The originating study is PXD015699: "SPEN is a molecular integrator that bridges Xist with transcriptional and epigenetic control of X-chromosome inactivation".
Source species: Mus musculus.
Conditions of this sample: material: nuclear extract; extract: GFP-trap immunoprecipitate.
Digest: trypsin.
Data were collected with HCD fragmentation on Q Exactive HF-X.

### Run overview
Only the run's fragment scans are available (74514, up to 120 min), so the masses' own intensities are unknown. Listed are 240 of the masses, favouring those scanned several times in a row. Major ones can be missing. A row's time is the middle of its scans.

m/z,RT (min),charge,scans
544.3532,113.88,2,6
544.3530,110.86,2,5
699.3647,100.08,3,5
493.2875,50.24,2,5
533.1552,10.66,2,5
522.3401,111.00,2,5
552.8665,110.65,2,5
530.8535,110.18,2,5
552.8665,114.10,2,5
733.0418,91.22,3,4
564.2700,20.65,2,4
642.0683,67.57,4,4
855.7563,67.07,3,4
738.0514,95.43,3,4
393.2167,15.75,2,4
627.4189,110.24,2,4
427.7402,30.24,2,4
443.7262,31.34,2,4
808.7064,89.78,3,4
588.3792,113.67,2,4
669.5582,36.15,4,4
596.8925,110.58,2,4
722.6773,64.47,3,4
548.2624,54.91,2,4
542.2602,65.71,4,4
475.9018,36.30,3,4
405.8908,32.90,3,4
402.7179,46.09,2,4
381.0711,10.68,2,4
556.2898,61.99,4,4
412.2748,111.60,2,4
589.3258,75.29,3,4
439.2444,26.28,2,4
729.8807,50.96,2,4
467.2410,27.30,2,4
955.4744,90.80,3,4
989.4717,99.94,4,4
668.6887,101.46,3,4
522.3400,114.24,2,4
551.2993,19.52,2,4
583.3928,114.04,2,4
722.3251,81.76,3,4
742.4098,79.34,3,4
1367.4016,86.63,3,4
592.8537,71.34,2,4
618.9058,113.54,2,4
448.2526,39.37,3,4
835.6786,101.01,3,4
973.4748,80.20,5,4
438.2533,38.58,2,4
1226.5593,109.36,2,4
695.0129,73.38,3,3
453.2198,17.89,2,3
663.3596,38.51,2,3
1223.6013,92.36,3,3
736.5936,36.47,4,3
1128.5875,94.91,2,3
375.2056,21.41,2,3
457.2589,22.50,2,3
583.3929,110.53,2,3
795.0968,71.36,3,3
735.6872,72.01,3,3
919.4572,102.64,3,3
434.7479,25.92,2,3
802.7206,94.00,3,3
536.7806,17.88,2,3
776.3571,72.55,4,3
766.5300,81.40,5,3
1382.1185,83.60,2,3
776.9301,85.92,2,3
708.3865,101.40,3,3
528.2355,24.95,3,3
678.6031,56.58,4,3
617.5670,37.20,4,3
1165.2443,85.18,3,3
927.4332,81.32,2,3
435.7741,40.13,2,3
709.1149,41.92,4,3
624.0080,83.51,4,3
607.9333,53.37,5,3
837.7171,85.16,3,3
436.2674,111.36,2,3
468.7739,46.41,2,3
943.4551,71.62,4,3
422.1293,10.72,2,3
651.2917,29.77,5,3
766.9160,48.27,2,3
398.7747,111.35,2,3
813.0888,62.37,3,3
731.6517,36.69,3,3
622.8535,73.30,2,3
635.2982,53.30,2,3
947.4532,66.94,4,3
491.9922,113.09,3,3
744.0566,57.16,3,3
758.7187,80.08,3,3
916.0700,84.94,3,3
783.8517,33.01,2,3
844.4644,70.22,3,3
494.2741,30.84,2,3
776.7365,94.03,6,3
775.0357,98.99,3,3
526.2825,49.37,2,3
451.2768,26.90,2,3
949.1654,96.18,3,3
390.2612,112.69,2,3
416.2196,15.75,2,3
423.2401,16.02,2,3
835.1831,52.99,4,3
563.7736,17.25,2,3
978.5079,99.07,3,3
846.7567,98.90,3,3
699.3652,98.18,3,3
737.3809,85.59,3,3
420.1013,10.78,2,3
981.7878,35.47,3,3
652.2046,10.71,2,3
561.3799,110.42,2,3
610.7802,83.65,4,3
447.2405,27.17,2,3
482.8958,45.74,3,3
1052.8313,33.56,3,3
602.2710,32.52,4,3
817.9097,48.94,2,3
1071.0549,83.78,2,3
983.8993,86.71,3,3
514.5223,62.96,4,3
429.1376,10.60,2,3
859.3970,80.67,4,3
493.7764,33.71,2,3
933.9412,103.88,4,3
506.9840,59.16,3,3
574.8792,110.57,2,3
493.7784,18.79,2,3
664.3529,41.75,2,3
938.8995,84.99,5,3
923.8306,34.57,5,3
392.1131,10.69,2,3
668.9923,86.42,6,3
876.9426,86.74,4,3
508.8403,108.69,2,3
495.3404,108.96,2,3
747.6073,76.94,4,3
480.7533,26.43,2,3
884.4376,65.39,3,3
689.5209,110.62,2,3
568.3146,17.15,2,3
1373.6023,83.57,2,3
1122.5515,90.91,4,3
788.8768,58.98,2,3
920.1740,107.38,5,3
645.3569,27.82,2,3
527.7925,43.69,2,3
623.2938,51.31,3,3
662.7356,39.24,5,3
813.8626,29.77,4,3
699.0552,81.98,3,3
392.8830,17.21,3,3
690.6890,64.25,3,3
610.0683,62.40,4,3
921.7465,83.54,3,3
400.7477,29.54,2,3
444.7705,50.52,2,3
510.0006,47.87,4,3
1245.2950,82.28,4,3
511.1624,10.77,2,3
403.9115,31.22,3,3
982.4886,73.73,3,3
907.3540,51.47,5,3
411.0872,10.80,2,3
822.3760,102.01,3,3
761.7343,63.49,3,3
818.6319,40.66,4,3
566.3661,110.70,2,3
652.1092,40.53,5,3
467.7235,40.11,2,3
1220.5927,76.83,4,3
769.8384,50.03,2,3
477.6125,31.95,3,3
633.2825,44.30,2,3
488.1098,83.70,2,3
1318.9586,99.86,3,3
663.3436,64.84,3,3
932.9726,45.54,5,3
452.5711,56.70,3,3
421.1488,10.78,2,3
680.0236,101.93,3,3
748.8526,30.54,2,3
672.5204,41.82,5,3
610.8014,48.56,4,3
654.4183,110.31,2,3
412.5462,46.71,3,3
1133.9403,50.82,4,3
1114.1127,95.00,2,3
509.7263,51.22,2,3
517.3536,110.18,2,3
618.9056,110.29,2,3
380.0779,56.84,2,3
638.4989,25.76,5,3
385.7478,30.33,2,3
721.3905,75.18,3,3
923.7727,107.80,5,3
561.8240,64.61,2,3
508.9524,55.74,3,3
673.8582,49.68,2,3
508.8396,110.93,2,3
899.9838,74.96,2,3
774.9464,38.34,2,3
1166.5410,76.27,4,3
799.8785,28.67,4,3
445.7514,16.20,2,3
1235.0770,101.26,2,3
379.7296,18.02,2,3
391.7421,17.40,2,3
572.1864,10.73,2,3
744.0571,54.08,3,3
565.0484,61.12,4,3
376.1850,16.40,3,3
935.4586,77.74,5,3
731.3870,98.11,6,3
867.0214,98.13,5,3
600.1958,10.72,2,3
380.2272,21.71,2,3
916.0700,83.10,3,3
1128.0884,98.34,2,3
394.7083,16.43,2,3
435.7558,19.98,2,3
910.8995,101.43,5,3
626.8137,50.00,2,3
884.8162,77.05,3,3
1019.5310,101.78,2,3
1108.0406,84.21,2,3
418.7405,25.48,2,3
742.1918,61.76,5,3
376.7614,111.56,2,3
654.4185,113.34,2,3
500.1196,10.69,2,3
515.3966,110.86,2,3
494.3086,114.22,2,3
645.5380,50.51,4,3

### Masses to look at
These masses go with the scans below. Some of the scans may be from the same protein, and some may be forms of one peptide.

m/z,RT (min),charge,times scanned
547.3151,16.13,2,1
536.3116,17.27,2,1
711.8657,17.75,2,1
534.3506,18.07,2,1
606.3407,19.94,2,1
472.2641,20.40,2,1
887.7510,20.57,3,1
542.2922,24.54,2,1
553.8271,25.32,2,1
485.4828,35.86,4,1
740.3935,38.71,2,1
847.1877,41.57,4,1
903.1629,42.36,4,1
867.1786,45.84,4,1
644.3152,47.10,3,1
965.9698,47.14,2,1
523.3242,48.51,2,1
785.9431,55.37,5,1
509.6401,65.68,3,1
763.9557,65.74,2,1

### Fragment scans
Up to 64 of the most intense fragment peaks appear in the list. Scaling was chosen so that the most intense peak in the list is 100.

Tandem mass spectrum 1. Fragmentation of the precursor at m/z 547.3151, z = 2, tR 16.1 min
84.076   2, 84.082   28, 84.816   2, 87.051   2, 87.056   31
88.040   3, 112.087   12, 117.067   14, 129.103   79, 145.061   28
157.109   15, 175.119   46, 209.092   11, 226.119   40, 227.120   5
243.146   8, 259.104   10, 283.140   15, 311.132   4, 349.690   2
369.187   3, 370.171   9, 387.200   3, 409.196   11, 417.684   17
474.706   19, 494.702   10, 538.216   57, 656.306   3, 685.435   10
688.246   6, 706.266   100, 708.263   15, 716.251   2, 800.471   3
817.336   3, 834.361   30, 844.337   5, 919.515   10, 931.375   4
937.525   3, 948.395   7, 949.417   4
Candidate: RHDLAPTKR (0.90)
Annotated peaks: 175.119 = y1 | 685.435 = y6 | 800.471 = y7 | 937.525 = y8 | 409.196 = b3 | 919.515 = b8 | 157.109 = y1-H2O | 84.082 = imm(K-NH3) | 88.040 = imm(D) | 112.087 = imm(R-NH3)

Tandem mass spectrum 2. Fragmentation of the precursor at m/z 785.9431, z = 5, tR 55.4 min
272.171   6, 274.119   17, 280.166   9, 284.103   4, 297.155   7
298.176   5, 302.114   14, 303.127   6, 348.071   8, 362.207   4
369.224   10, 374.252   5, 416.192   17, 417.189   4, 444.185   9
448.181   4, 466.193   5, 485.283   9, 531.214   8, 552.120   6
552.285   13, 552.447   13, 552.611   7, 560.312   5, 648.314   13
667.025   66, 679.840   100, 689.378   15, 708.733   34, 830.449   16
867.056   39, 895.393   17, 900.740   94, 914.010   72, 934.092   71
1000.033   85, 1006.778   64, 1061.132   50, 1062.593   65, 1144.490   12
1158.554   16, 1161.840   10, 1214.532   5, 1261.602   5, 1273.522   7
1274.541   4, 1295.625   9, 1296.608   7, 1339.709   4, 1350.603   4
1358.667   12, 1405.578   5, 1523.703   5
Candidate: AADWSSQYSMVTGNSRENGMETPMHENPEWEKAR (0.90)
Annotated peaks: 374.252 = y3 | 689.378 = y5 | 1158.554 = y9 | 1295.625 = y10 | 648.314 = y10++ | 1523.703 = y12 | 1214.532 = y20++ | 867.056 = y22+++ | 1350.603 = y23++ | 900.740 = y23+++ | 444.185 = b4 | 531.214 = b5 | 485.283 = y4-H2O | 416.192 = a4 | 466.193 = internal SSQY

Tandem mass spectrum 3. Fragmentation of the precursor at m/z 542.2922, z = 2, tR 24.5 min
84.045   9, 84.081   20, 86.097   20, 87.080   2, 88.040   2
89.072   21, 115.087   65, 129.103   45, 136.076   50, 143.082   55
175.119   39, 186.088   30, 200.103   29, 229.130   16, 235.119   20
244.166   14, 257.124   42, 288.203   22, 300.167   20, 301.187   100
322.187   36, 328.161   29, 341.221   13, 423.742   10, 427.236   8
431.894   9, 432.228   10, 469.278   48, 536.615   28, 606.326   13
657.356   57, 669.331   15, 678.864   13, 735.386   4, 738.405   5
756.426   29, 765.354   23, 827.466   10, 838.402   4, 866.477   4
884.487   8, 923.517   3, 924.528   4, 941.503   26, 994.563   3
Candidate: AAGGAVSTPAPGK (0.99)
Annotated peaks: 301.187 = y3 | 469.278 = y5 | 657.356 = y7 | 756.426 = y8 | 827.466 = y9 | 884.487 = y10 | 941.503 = y11 | 143.082 = b2 | 200.103 = b3 | 257.124 = b4 | 328.161 = b5 | 427.236 = b6 | 129.103 = y1-H2O | 866.477 = y10-H2O | 115.087 = a2 | 229.130 = a4 | 300.167 = a5 | 186.088 = internal AGG | 84.081 = imm(K-NH3)

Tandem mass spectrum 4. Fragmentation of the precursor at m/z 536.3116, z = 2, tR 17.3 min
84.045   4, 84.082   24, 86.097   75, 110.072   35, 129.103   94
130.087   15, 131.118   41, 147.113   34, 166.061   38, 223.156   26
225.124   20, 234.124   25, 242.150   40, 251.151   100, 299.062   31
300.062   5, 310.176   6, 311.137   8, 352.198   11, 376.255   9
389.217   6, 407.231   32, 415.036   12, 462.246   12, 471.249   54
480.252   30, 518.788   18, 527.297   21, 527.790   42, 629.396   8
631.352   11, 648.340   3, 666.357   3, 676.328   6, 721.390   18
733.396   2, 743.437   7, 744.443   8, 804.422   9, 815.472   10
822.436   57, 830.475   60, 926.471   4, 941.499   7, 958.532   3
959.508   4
Candidate: LQSNGPVTKK (0.99)
Annotated peaks: 147.113 = y1 | 376.255 = y3 | 629.396 = y6 | 743.437 = y7 | 830.475 = y8 | 958.532 = y9 | 242.150 = b2 | 129.103 = y1-H2O | 130.087 = y1-NH3 | 407.231 = y8-NH3++ | 941.499 = y9-NH3 | 471.249 = y9-NH3++ | 225.124 = b2-NH3 | 527.790 = prec-NH3++ | 84.045 = imm(Q-NH3) | 84.082 = imm(K-NH3) | 86.097 = imm(L/I)

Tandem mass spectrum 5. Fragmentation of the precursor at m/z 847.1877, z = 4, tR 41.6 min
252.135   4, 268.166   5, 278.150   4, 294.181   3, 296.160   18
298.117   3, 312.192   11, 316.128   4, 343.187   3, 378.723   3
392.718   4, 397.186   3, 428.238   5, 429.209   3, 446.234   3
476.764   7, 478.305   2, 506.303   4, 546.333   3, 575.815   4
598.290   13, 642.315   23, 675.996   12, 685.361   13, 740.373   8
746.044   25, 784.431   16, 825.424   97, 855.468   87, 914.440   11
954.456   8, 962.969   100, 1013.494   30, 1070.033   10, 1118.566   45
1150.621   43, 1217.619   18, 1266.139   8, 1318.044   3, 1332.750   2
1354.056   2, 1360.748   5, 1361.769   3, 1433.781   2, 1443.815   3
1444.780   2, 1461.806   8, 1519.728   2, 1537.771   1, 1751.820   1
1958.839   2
Candidate: LRGTQEVAPPTPLTPTSHTANTSPRPVSGMER (0.90)
Annotated peaks: 914.440 = y17++ | 962.969 = y18++ | 642.315 = y18+++ | 1013.494 = y19++ | 675.996 = y19+++ | 1070.033 = y20++ | 1118.566 = y21++ | 746.044 = y21+++ | 1217.619 = y23++ | 1266.139 = y24++ | 685.361 = b6 | 343.187 = b6++ | 784.431 = b7 | 392.718 = b7++ | 855.468 = b8 | 428.238 = b8++ | 476.764 = b9++ | 1150.621 = b11 | 575.815 = b11++ | 1360.748 = b13 | 1461.806 = b14 | 954.456 = y18-NH3++ | 1444.780 = b14-NH3 | 268.166 = internal VAP | 278.150 = internal PPT-H2O | 294.181 = internal TPL-H2O | 296.160 = internal PPT | 312.192 = internal TPL | 397.186 = internal SHTA

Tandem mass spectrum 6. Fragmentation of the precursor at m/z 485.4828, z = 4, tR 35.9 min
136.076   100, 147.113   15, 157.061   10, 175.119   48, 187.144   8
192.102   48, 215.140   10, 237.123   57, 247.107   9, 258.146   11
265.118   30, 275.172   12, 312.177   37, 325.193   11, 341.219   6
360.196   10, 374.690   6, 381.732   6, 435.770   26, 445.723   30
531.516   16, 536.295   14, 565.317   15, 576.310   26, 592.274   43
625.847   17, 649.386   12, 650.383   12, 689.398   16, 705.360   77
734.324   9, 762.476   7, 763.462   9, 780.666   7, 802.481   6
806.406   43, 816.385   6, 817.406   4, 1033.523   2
Candidate: HREDIPLDGTAGGMEGQR (0.45)
Annotated peaks: 175.119 = y1 | 360.196 = y3 | 734.324 = y7 | 374.690 = b6++ | 1033.523 = b9

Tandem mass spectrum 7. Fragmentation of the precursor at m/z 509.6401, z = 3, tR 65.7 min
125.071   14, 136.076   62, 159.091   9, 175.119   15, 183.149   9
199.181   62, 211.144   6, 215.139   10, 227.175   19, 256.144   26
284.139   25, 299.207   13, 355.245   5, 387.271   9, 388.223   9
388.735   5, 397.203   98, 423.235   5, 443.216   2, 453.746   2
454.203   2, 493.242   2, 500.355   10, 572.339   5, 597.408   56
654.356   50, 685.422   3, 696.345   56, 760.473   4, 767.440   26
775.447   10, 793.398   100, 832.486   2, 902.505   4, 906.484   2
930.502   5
Candidate: RVVPSDLYPLVLR (0.99)
Annotated peaks: 175.119 = y1 | 387.271 = y3 | 500.355 = y4 | 597.408 = y5 | 299.207 = y5++ | 760.473 = y6 | 355.245 = b3 | 654.356 = b6 | 767.440 = b7 | 930.502 = b8 | 902.505 = a8 | 136.076 = imm(Y)

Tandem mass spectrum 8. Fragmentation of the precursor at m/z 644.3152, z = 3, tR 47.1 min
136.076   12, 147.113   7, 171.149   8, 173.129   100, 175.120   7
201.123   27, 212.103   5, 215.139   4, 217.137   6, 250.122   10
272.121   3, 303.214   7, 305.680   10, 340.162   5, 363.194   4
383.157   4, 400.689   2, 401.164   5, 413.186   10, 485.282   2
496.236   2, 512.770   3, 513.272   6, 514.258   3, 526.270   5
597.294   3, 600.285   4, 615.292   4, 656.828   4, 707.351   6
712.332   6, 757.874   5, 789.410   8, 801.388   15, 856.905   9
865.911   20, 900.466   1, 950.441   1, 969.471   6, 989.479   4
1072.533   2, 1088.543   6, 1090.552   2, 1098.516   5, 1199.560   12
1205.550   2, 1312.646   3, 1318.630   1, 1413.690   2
Candidate: SLESTTLTEKEGEIYCK (0.99)
Annotated peaks: 147.113 = y1 | 250.122 = y2 | 413.186 = y3 | 526.270 = y4 | 712.332 = y6 | 969.471 = y8 | 1098.516 = y9 | 1199.560 = y10 | 600.285 = y10++ | 1312.646 = y11 | 656.828 = y11++ | 1413.690 = y12 | 707.351 = y12++ | 757.874 = y13++ | 801.388 = y14++ | 865.911 = y15++ | 201.123 = b2 | 856.905 = y15-H2O++ | 173.129 = a2 | 215.139 = internal TL | 136.076 = imm(Y)

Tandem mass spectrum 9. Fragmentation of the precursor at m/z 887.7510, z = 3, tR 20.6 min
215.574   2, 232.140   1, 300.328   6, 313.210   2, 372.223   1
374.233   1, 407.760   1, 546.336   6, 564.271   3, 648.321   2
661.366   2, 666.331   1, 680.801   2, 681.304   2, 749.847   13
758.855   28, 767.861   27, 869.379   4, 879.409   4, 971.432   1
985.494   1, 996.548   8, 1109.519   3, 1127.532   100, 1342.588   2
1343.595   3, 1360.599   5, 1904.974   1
Candidate: unassigned

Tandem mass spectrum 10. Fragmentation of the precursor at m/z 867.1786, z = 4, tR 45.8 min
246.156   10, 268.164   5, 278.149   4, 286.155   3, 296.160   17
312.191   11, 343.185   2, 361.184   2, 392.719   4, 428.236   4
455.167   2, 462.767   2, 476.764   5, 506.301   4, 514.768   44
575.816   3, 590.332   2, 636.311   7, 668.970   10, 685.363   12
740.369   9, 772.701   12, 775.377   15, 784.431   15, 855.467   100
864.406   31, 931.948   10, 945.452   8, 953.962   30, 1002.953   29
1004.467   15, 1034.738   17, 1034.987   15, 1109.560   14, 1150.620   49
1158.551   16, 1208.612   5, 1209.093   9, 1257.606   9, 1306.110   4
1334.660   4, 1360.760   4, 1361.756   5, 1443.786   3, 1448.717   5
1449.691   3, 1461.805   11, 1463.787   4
Against scan 5, the neutral mass is about 79.96 Da heavier. Recurring here: scan 5's b7++, b8, b8++, b9++, b11, b11++, b13 and b14. Moved by the same mass, divided by the ion's charge: that scan's y18++ to 1002.953, y18+++ to 668.970, y21++ to 1158.551, y21+++ to 772.701, y24++ to 1306.110.
Candidate: LRGTQEVAPPTPLTPTSHTANTS(ph)PRPVSGMER (0.80)
Annotated peaks: 775.377 = y7 | 514.768 = y9++ | 1002.953 = y18++ | 668.970 = y18+++ | 1158.551 = y21++ | 772.701 = y21+++ | 1306.110 = y24++ | 685.363 = b6 | 343.185 = b6++ | 784.431 = b7 | 392.719 = b7++ | 855.467 = b8 | 428.236 = b8++ | 476.764 = b9++ | 1150.620 = b11 | 575.816 = b11++ | 1360.760 = b13 | 1461.805 = b14 | 953.962 = y18-H3PO4++ | 1109.560 = y21-H3PO4++ | 1208.612 = y23-H3PO4++ | 1443.786 = b14-H2O | 268.164 = internal VAP | 278.149 = internal PPT-H2O | 296.160 = internal PPT | 312.191 = internal TPL | 506.301 = internal PPTPL | 1361.756 = b13 isotope

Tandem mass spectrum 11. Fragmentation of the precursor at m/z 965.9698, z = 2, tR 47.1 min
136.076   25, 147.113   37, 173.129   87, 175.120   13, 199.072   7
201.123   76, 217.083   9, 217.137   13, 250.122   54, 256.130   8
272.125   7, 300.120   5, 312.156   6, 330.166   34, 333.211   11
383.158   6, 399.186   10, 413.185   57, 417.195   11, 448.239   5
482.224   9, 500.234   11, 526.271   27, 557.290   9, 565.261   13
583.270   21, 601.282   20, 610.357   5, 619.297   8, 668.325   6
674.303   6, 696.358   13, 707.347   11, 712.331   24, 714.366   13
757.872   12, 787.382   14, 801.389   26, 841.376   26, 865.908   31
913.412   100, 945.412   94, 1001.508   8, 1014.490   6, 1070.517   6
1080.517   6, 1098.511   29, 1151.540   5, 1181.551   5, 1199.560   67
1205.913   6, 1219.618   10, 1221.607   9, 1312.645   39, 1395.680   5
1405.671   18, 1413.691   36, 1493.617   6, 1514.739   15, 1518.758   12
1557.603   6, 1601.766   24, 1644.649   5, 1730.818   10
Same neutral mass as scan 8, in a different charge state and at about the same time. The peaks in common include scan 8's y9, y10, y11, y12, y12++, y13++, y14++ and y15++.
Candidate: SLESTTLTEKEGEIYCK (0.99)
Annotated peaks: 147.113 = y1 | 250.122 = y2 | 413.185 = y3 | 526.271 = y4 | 712.331 = y6 | 841.376 = y7 | 1098.511 = y9 | 1199.560 = y10 | 1312.645 = y11 | 1413.691 = y12 | 707.347 = y12++ | 1514.739 = y13 | 757.872 = y13++ | 1601.766 = y14 | 801.389 = y14++ | 1730.818 = y15 | 865.908 = y15++ | 201.123 = b2 | 330.166 = b3 | 417.195 = b4 | 619.297 = b6 | 1219.618 = b11 | 1405.671 = b13 | 1518.758 = b14 | 1181.551 = y10-H2O | 1395.680 = y12-H2O | 312.156 = b3-H2O | 399.186 = b4-H2O | 500.234 = b5-H2O | 601.282 = b6-H2O | 714.366 = b7-H2O | 173.129 = a2 | 199.072 = internal ES-H2O | 217.083 = internal ES | 136.076 = imm(Y)

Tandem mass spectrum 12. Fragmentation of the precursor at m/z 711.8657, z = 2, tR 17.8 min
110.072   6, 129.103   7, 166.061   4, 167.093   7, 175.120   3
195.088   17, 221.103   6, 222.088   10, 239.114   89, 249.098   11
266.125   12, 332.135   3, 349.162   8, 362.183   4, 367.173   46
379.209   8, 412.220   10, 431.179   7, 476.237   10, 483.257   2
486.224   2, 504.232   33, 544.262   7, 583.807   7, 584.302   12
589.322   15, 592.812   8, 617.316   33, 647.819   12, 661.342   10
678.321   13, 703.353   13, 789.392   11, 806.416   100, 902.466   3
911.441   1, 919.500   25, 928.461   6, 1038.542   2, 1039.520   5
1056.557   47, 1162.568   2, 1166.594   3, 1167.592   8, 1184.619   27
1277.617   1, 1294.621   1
Candidate: THQHIPYRENK (0.99)
Annotated peaks: 806.416 = y6 | 919.500 = y7 | 1056.557 = y8 | 1184.619 = y9 | 592.812 = y9++ | 661.342 = y10++ | 239.114 = b2 | 367.173 = b3 | 504.232 = b4 | 617.316 = b5 | 1162.568 = b9 | 129.103 = y1-H2O | 789.392 = y6-NH3 | 902.466 = y7-NH3 | 1038.542 = y8-H2O | 1167.592 = y9-NH3 | 583.807 = y9-H2O++ | 584.302 = y9-NH3++ | 221.103 = b2-H2O | 349.162 = b3-H2O | 486.224 = b4-H2O | 476.237 = a4 | 589.322 = a5 | 703.353 = prec-NH3++ | 266.125 = internal HQ | 379.209 = internal QHI | 110.072 = imm(H)

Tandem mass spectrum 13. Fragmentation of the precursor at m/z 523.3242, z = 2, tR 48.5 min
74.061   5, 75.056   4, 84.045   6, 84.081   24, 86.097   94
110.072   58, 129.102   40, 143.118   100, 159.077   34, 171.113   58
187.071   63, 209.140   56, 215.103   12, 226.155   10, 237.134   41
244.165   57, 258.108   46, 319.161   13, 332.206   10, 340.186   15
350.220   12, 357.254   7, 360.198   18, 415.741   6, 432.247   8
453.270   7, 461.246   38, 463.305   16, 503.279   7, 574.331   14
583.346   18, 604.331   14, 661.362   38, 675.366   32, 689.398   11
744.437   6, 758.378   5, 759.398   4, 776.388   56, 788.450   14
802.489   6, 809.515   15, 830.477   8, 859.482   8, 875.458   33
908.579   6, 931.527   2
Candidate: HVLLPELPK (0.75)
Annotated peaks: 244.165 = y2 | 357.254 = y3 | 583.346 = y5 | 809.515 = y7 | 908.579 = y8 | 237.134 = b2 | 350.220 = b3 | 463.305 = b4 | 689.398 = b6 | 802.489 = b7 | 129.102 = y1-H2O | 226.155 = y2-H2O | 332.206 = b3-H2O | 209.140 = a2 | 340.186 = internal LPE | 453.270 = internal LLPE | 84.045 = imm(E-H2O) | 84.081 = imm(K-NH3) | 86.097 = imm(L/I) | 110.072 = imm(H)

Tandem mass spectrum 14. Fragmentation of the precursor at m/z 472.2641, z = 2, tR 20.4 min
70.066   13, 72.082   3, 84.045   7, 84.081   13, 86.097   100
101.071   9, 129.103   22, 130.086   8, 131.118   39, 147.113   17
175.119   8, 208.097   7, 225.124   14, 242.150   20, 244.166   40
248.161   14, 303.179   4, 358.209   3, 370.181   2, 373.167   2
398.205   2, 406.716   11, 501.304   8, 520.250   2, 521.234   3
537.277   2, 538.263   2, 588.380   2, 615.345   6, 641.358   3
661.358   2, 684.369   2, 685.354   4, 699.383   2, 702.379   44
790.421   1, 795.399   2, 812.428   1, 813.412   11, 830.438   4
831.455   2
Compared with scan 4, the neutral mass is about 128.10 Da lighter. Recurring here: that scan's b2 and y1. Shifted by that mass: that scan's y3 to 248.161 (y2 here), y6 to 501.304 (y5 here), y7 to 615.345 (y6 here), y8 to 702.379 (y7 here), y9 to 830.438 (y8 here).
Candidate: LQSNGPVTK (0.99)
Annotated peaks: 147.113 = y1 | 248.161 = y2 | 501.304 = y5 | 615.345 = y6 | 702.379 = y7 | 830.438 = y8 | 242.150 = b2 | 129.103 = y1-H2O | 130.086 = y1-NH3 | 684.369 = y7-H2O | 685.354 = y7-NH3 | 812.428 = y8-H2O | 813.412 = y8-NH3 | 406.716 = y8-H2O++ | 225.124 = b2-NH3 | 70.066 = imm(P) | 72.082 = imm(V) | 84.045 = imm(Q-NH3) | 84.081 = imm(K-NH3) | 86.097 = imm(L/I) | 101.071 = imm(Q)

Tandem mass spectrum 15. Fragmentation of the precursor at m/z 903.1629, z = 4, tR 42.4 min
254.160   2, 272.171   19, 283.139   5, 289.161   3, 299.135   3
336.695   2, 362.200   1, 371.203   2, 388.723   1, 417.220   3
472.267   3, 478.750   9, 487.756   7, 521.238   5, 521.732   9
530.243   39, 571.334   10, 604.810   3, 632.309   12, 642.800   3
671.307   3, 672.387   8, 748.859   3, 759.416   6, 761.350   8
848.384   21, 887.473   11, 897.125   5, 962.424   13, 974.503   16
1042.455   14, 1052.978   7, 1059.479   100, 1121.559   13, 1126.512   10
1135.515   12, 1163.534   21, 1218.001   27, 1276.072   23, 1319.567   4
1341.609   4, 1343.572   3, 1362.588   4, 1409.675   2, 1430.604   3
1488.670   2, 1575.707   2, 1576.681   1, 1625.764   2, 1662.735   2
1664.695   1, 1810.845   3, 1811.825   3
Candidate: RPFAVTSQSFSSNSEGQHSSFGPQPNSENTQNR (0.99)
Annotated peaks: 289.161 = y2 | 417.220 = y3 | 632.309 = y5 | 761.350 = y6 | 848.384 = y7 | 962.424 = y8 | 1059.479 = y9 | 530.243 = y9++ | 642.800 = y11++ | 1341.609 = y12 | 671.307 = y12++ | 1488.670 = y13 | 1575.707 = y14 | 1662.735 = y15 | 254.160 = b2 | 472.267 = b4 | 571.334 = b5 | 672.387 = b6 | 336.695 = b6++ | 759.416 = b7 | 887.473 = b8 | 974.503 = b9 | 487.756 = b9++ | 1121.559 = b10 | 604.810 = b11++ | 1409.675 = b13 | 748.859 = b14++ | 1625.764 = b15 | 1810.845 = b17 | 1163.534 = b22++ | 1276.072 = b24++ | 1042.455 = y9-NH3 | 521.238 = y9-H2O++ | 521.732 = y9-NH3++ | 371.203 = b7-H2O++ | 478.750 = b9-H2O++ | 1052.978 = b20-NH3++ | 1126.512 = b21-NH3++ | 283.139 = internal GPQ | 299.135 = internal PNS

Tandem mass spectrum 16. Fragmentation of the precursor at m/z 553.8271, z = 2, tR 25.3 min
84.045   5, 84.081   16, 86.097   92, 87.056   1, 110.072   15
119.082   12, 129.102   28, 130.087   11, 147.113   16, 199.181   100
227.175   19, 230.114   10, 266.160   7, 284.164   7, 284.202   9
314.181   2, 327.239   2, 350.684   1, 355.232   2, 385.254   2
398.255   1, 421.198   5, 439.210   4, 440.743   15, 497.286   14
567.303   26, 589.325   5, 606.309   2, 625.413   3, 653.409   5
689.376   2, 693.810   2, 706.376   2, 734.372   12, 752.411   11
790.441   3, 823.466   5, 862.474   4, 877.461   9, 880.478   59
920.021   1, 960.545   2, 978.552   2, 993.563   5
Candidate: IIGAGKPWHK (0.99)
Annotated peaks: 147.113 = y1 | 567.303 = y4 | 880.478 = y8 | 440.743 = y8++ | 993.563 = y9 | 497.286 = y9++ | 227.175 = b2 | 355.232 = b4 | 960.545 = b9 | 129.102 = y1-H2O | 130.087 = y1-NH3 | 266.160 = y2-H2O | 199.181 = a2 | 327.239 = a4 | 314.181 = internal GAGK | 421.198 = internal PWH | 84.081 = imm(K-NH3) | 86.097 = imm(L/I) | 110.072 = imm(H)

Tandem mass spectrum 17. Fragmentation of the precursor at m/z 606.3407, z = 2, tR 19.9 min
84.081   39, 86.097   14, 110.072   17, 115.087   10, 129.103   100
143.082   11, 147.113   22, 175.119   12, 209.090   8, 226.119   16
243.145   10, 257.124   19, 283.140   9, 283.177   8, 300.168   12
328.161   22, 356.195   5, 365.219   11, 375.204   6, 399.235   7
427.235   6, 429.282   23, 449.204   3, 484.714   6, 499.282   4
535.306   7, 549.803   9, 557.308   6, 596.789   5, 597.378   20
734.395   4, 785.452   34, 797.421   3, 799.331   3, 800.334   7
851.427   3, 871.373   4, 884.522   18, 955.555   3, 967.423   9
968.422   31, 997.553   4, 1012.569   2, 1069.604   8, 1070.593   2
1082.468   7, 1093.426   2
Relative to scan 3, this peptide measures about 128.10 Da heavier. Recurring here: that scan's b2, b4, b5 and b6. Shifted by that mass: scan 3's y3 to 429.282 (y4 here), y5 to 597.378 (y6 here), y7 to 785.452 (y8 here), y8 to 884.522 (y9 here), y9 to 955.555 (y10 here).
Candidate: AAGGAVSTPAPGKK (0.99)
Annotated peaks: 147.113 = y1 | 429.282 = y4 | 597.378 = y6 | 785.452 = y8 | 884.522 = y9 | 955.555 = y10 | 1069.604 = y12 | 535.306 = y12++ | 143.082 = b2 | 257.124 = b4 | 328.161 = b5 | 427.235 = b6 | 129.103 = y1-H2O | 115.087 = a2 | 300.168 = a5 | 399.235 = a6 | 226.119 = internal APG | 283.177 = internal PGK | 84.081 = imm(K-NH3)

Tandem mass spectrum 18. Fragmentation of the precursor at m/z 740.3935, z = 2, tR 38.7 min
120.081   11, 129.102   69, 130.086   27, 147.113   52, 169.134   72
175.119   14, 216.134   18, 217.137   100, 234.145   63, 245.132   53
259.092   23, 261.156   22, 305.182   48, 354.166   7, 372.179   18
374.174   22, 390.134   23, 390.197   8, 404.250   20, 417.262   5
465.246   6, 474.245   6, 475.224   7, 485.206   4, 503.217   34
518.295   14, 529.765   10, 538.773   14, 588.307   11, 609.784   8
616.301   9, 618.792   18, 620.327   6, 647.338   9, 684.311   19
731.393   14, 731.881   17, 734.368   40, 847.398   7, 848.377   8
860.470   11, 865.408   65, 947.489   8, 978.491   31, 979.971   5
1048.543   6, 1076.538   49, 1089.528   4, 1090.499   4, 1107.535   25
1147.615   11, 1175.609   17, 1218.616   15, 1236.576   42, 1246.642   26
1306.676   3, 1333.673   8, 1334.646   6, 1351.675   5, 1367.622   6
Candidate: FLRDSQLSEVASK (0.99)
Annotated peaks: 147.113 = y1 | 234.145 = y2 | 305.182 = y3 | 404.250 = y4 | 620.327 = y6 | 261.156 = b2 | 417.262 = b3 | 860.470 = b7 | 947.489 = b8 | 1076.538 = b9 | 538.773 = b9++ | 1175.609 = b10 | 588.307 = b10++ | 1246.642 = b11 | 1333.673 = b12 | 129.102 = y1-H2O | 130.086 = y1-NH3 | 216.134 = y2-H2O | 465.246 = b8-H2O++ | 529.765 = b9-H2O++ | 1048.543 = a9 | 1147.615 = a10 | 731.393 = prec-H2O++ | 731.881 = prec-NH3++ | 120.081 = imm(F)
Further peaks fit a co-eluting peptide: LMEEIMSEKENK (2+, m/z 740.85): 245.132 = b2 | 374.174 = b3 | 390.197 = y3 | 503.217 = b4 | 518.295 = y4 | 616.301 = b5 | 647.338 = y5 | 734.368 = y6 | 865.408 = y7 | 978.491 = y8 | 1107.535 = y9 | 1236.576 = y10 | 1367.622 = y11

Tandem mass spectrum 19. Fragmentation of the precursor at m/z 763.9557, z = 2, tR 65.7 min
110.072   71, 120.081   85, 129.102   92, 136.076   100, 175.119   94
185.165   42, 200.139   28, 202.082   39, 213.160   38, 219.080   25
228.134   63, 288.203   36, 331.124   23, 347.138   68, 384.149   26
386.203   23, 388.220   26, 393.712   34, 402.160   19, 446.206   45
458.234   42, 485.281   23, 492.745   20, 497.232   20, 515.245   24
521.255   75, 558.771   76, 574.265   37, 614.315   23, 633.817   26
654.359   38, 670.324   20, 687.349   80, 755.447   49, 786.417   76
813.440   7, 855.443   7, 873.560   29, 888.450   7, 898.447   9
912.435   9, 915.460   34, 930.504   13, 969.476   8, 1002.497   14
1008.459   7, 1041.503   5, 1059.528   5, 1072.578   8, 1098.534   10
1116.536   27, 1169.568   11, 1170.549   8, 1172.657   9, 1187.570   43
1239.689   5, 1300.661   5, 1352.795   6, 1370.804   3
Same neutral mass as scan 7, at another charge and at about the same time. Recurring here: scan 7's b6, b8 and y1.
Candidate: RVVPSDLYPLVLR (0.99)
Annotated peaks: 175.119 = y1 | 288.203 = y2 | 873.560 = y7 | 1172.657 = y10 | 1370.804 = y12 | 654.359 = b6 | 930.504 = b8 | 1352.795 = b12 | 755.447 = prec-NH3++ | 136.076 = imm(Y)

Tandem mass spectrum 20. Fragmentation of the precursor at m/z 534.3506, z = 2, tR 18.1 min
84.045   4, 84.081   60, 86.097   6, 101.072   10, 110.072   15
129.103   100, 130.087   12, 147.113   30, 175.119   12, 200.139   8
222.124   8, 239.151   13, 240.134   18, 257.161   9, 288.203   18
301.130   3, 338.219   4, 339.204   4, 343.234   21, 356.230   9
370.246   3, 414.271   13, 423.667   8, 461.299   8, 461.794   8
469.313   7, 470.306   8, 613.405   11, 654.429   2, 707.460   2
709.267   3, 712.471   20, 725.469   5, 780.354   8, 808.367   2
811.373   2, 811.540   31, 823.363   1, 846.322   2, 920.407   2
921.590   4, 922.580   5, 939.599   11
Candidate: KQVVAKAPVK (0.99)
Annotated peaks: 147.113 = y1 | 343.234 = y3 | 414.271 = y4 | 613.405 = y6 | 712.471 = y7 | 811.540 = y8 | 939.599 = y9 | 470.306 = y9++ | 257.161 = b2 | 356.230 = b3 | 654.429 = b6 | 725.469 = b7 | 921.590 = b9 | 461.299 = b9++ | 129.103 = y1-H2O | 130.087 = y1-NH3 | 922.580 = y9-NH3 | 461.794 = y9-NH3++ | 239.151 = b2-H2O | 240.134 = b2-NH3 | 338.219 = b3-H2O | 339.204 = b3-NH3 | 707.460 = b7-H2O | 200.139 = internal AK | 370.246 = internal VAKA | 84.045 = imm(Q-NH3) | 84.081 = imm(K-NH3) | 101.072 = imm(Q)

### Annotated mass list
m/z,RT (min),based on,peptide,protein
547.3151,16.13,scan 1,RHDLAPTKR,Leng8
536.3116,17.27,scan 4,LQSNGPVTKK,Nolc1
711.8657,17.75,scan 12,THQHIPYRENK,Csnk1d (or a close relative)
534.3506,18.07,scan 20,KQVVAKAPVK,Nolc1
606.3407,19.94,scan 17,AAGGAVSTPAPGKK,Nolc1
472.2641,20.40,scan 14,LQSNGPVTK,Nolc1
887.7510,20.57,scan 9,unassigned,-
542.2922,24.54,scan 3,AAGGAVSTPAPGK,Nolc1
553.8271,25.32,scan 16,IIGAGKPWHK,Csrp2
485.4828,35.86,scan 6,HREDIPLDGTAGGMEGQR (only a guess),"Rwdd2b, if the peptide is right"
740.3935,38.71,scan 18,FLRDSQLSEVASK,Nolc1
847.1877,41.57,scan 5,LRGTQEVAPPTPLTPTSHTANTSPRPVSGMER,Csnk1d
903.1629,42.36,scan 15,RPFAVTSQSFSSNSEGQHSSFGPQPNSENTQNR,Leng8
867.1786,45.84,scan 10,LRGTQEVAPPTPLTPTSHTANTS(ph)PRPVSGMER (uncertain),"Csnk1d, if the peptide is right"
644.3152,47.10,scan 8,SLESTTLTEKEGEIYCK,Csrp2
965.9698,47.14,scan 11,SLESTTLTEKEGEIYCK,Csrp2
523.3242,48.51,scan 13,HVLLPELPK (uncertain),-
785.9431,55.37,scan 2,AADWSSQYSMVTGNSRENGMETPMHENPEWEKAR,Leng8
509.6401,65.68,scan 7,RVVPSDLYPLVLR,Nolc1
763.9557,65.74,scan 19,RVVPSDLYPLVLR,Nolc1

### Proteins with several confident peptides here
- Scans 1, 2 and 15: 3 peptides of Leukocyte receptor cluster member 8 homolog (Leng8, Q8CBY3). These scans cover residues 10-43, 242-274 and 483-491 of its 785 residues.
- Scans 3, 4, 7, 14, 17, 18, 19 and 20: 7 peptides of Nucleolar and coiled-body phosphoprotein 1 (Nolc1, E9Q5C9). These scans cover residues 8-33, 69-78, 255-264 and 497-510 of its 702 residues.
- Scans 5 and 12: 2 peptides of Casein kinase I isoform delta (Csnk1d, Q9DC28). These scans cover residues 161-171 and 334-365 of its 415 residues. 1 of the peptides could also come from a close relative. Scan 10 may belong here too.
- Scans 8, 11 and 16: 2 peptides of Cysteine and glycine-rich protein 2 (Csrp2, P97314). These scans cover residues 132-141 and 152-168 of its 193 residues.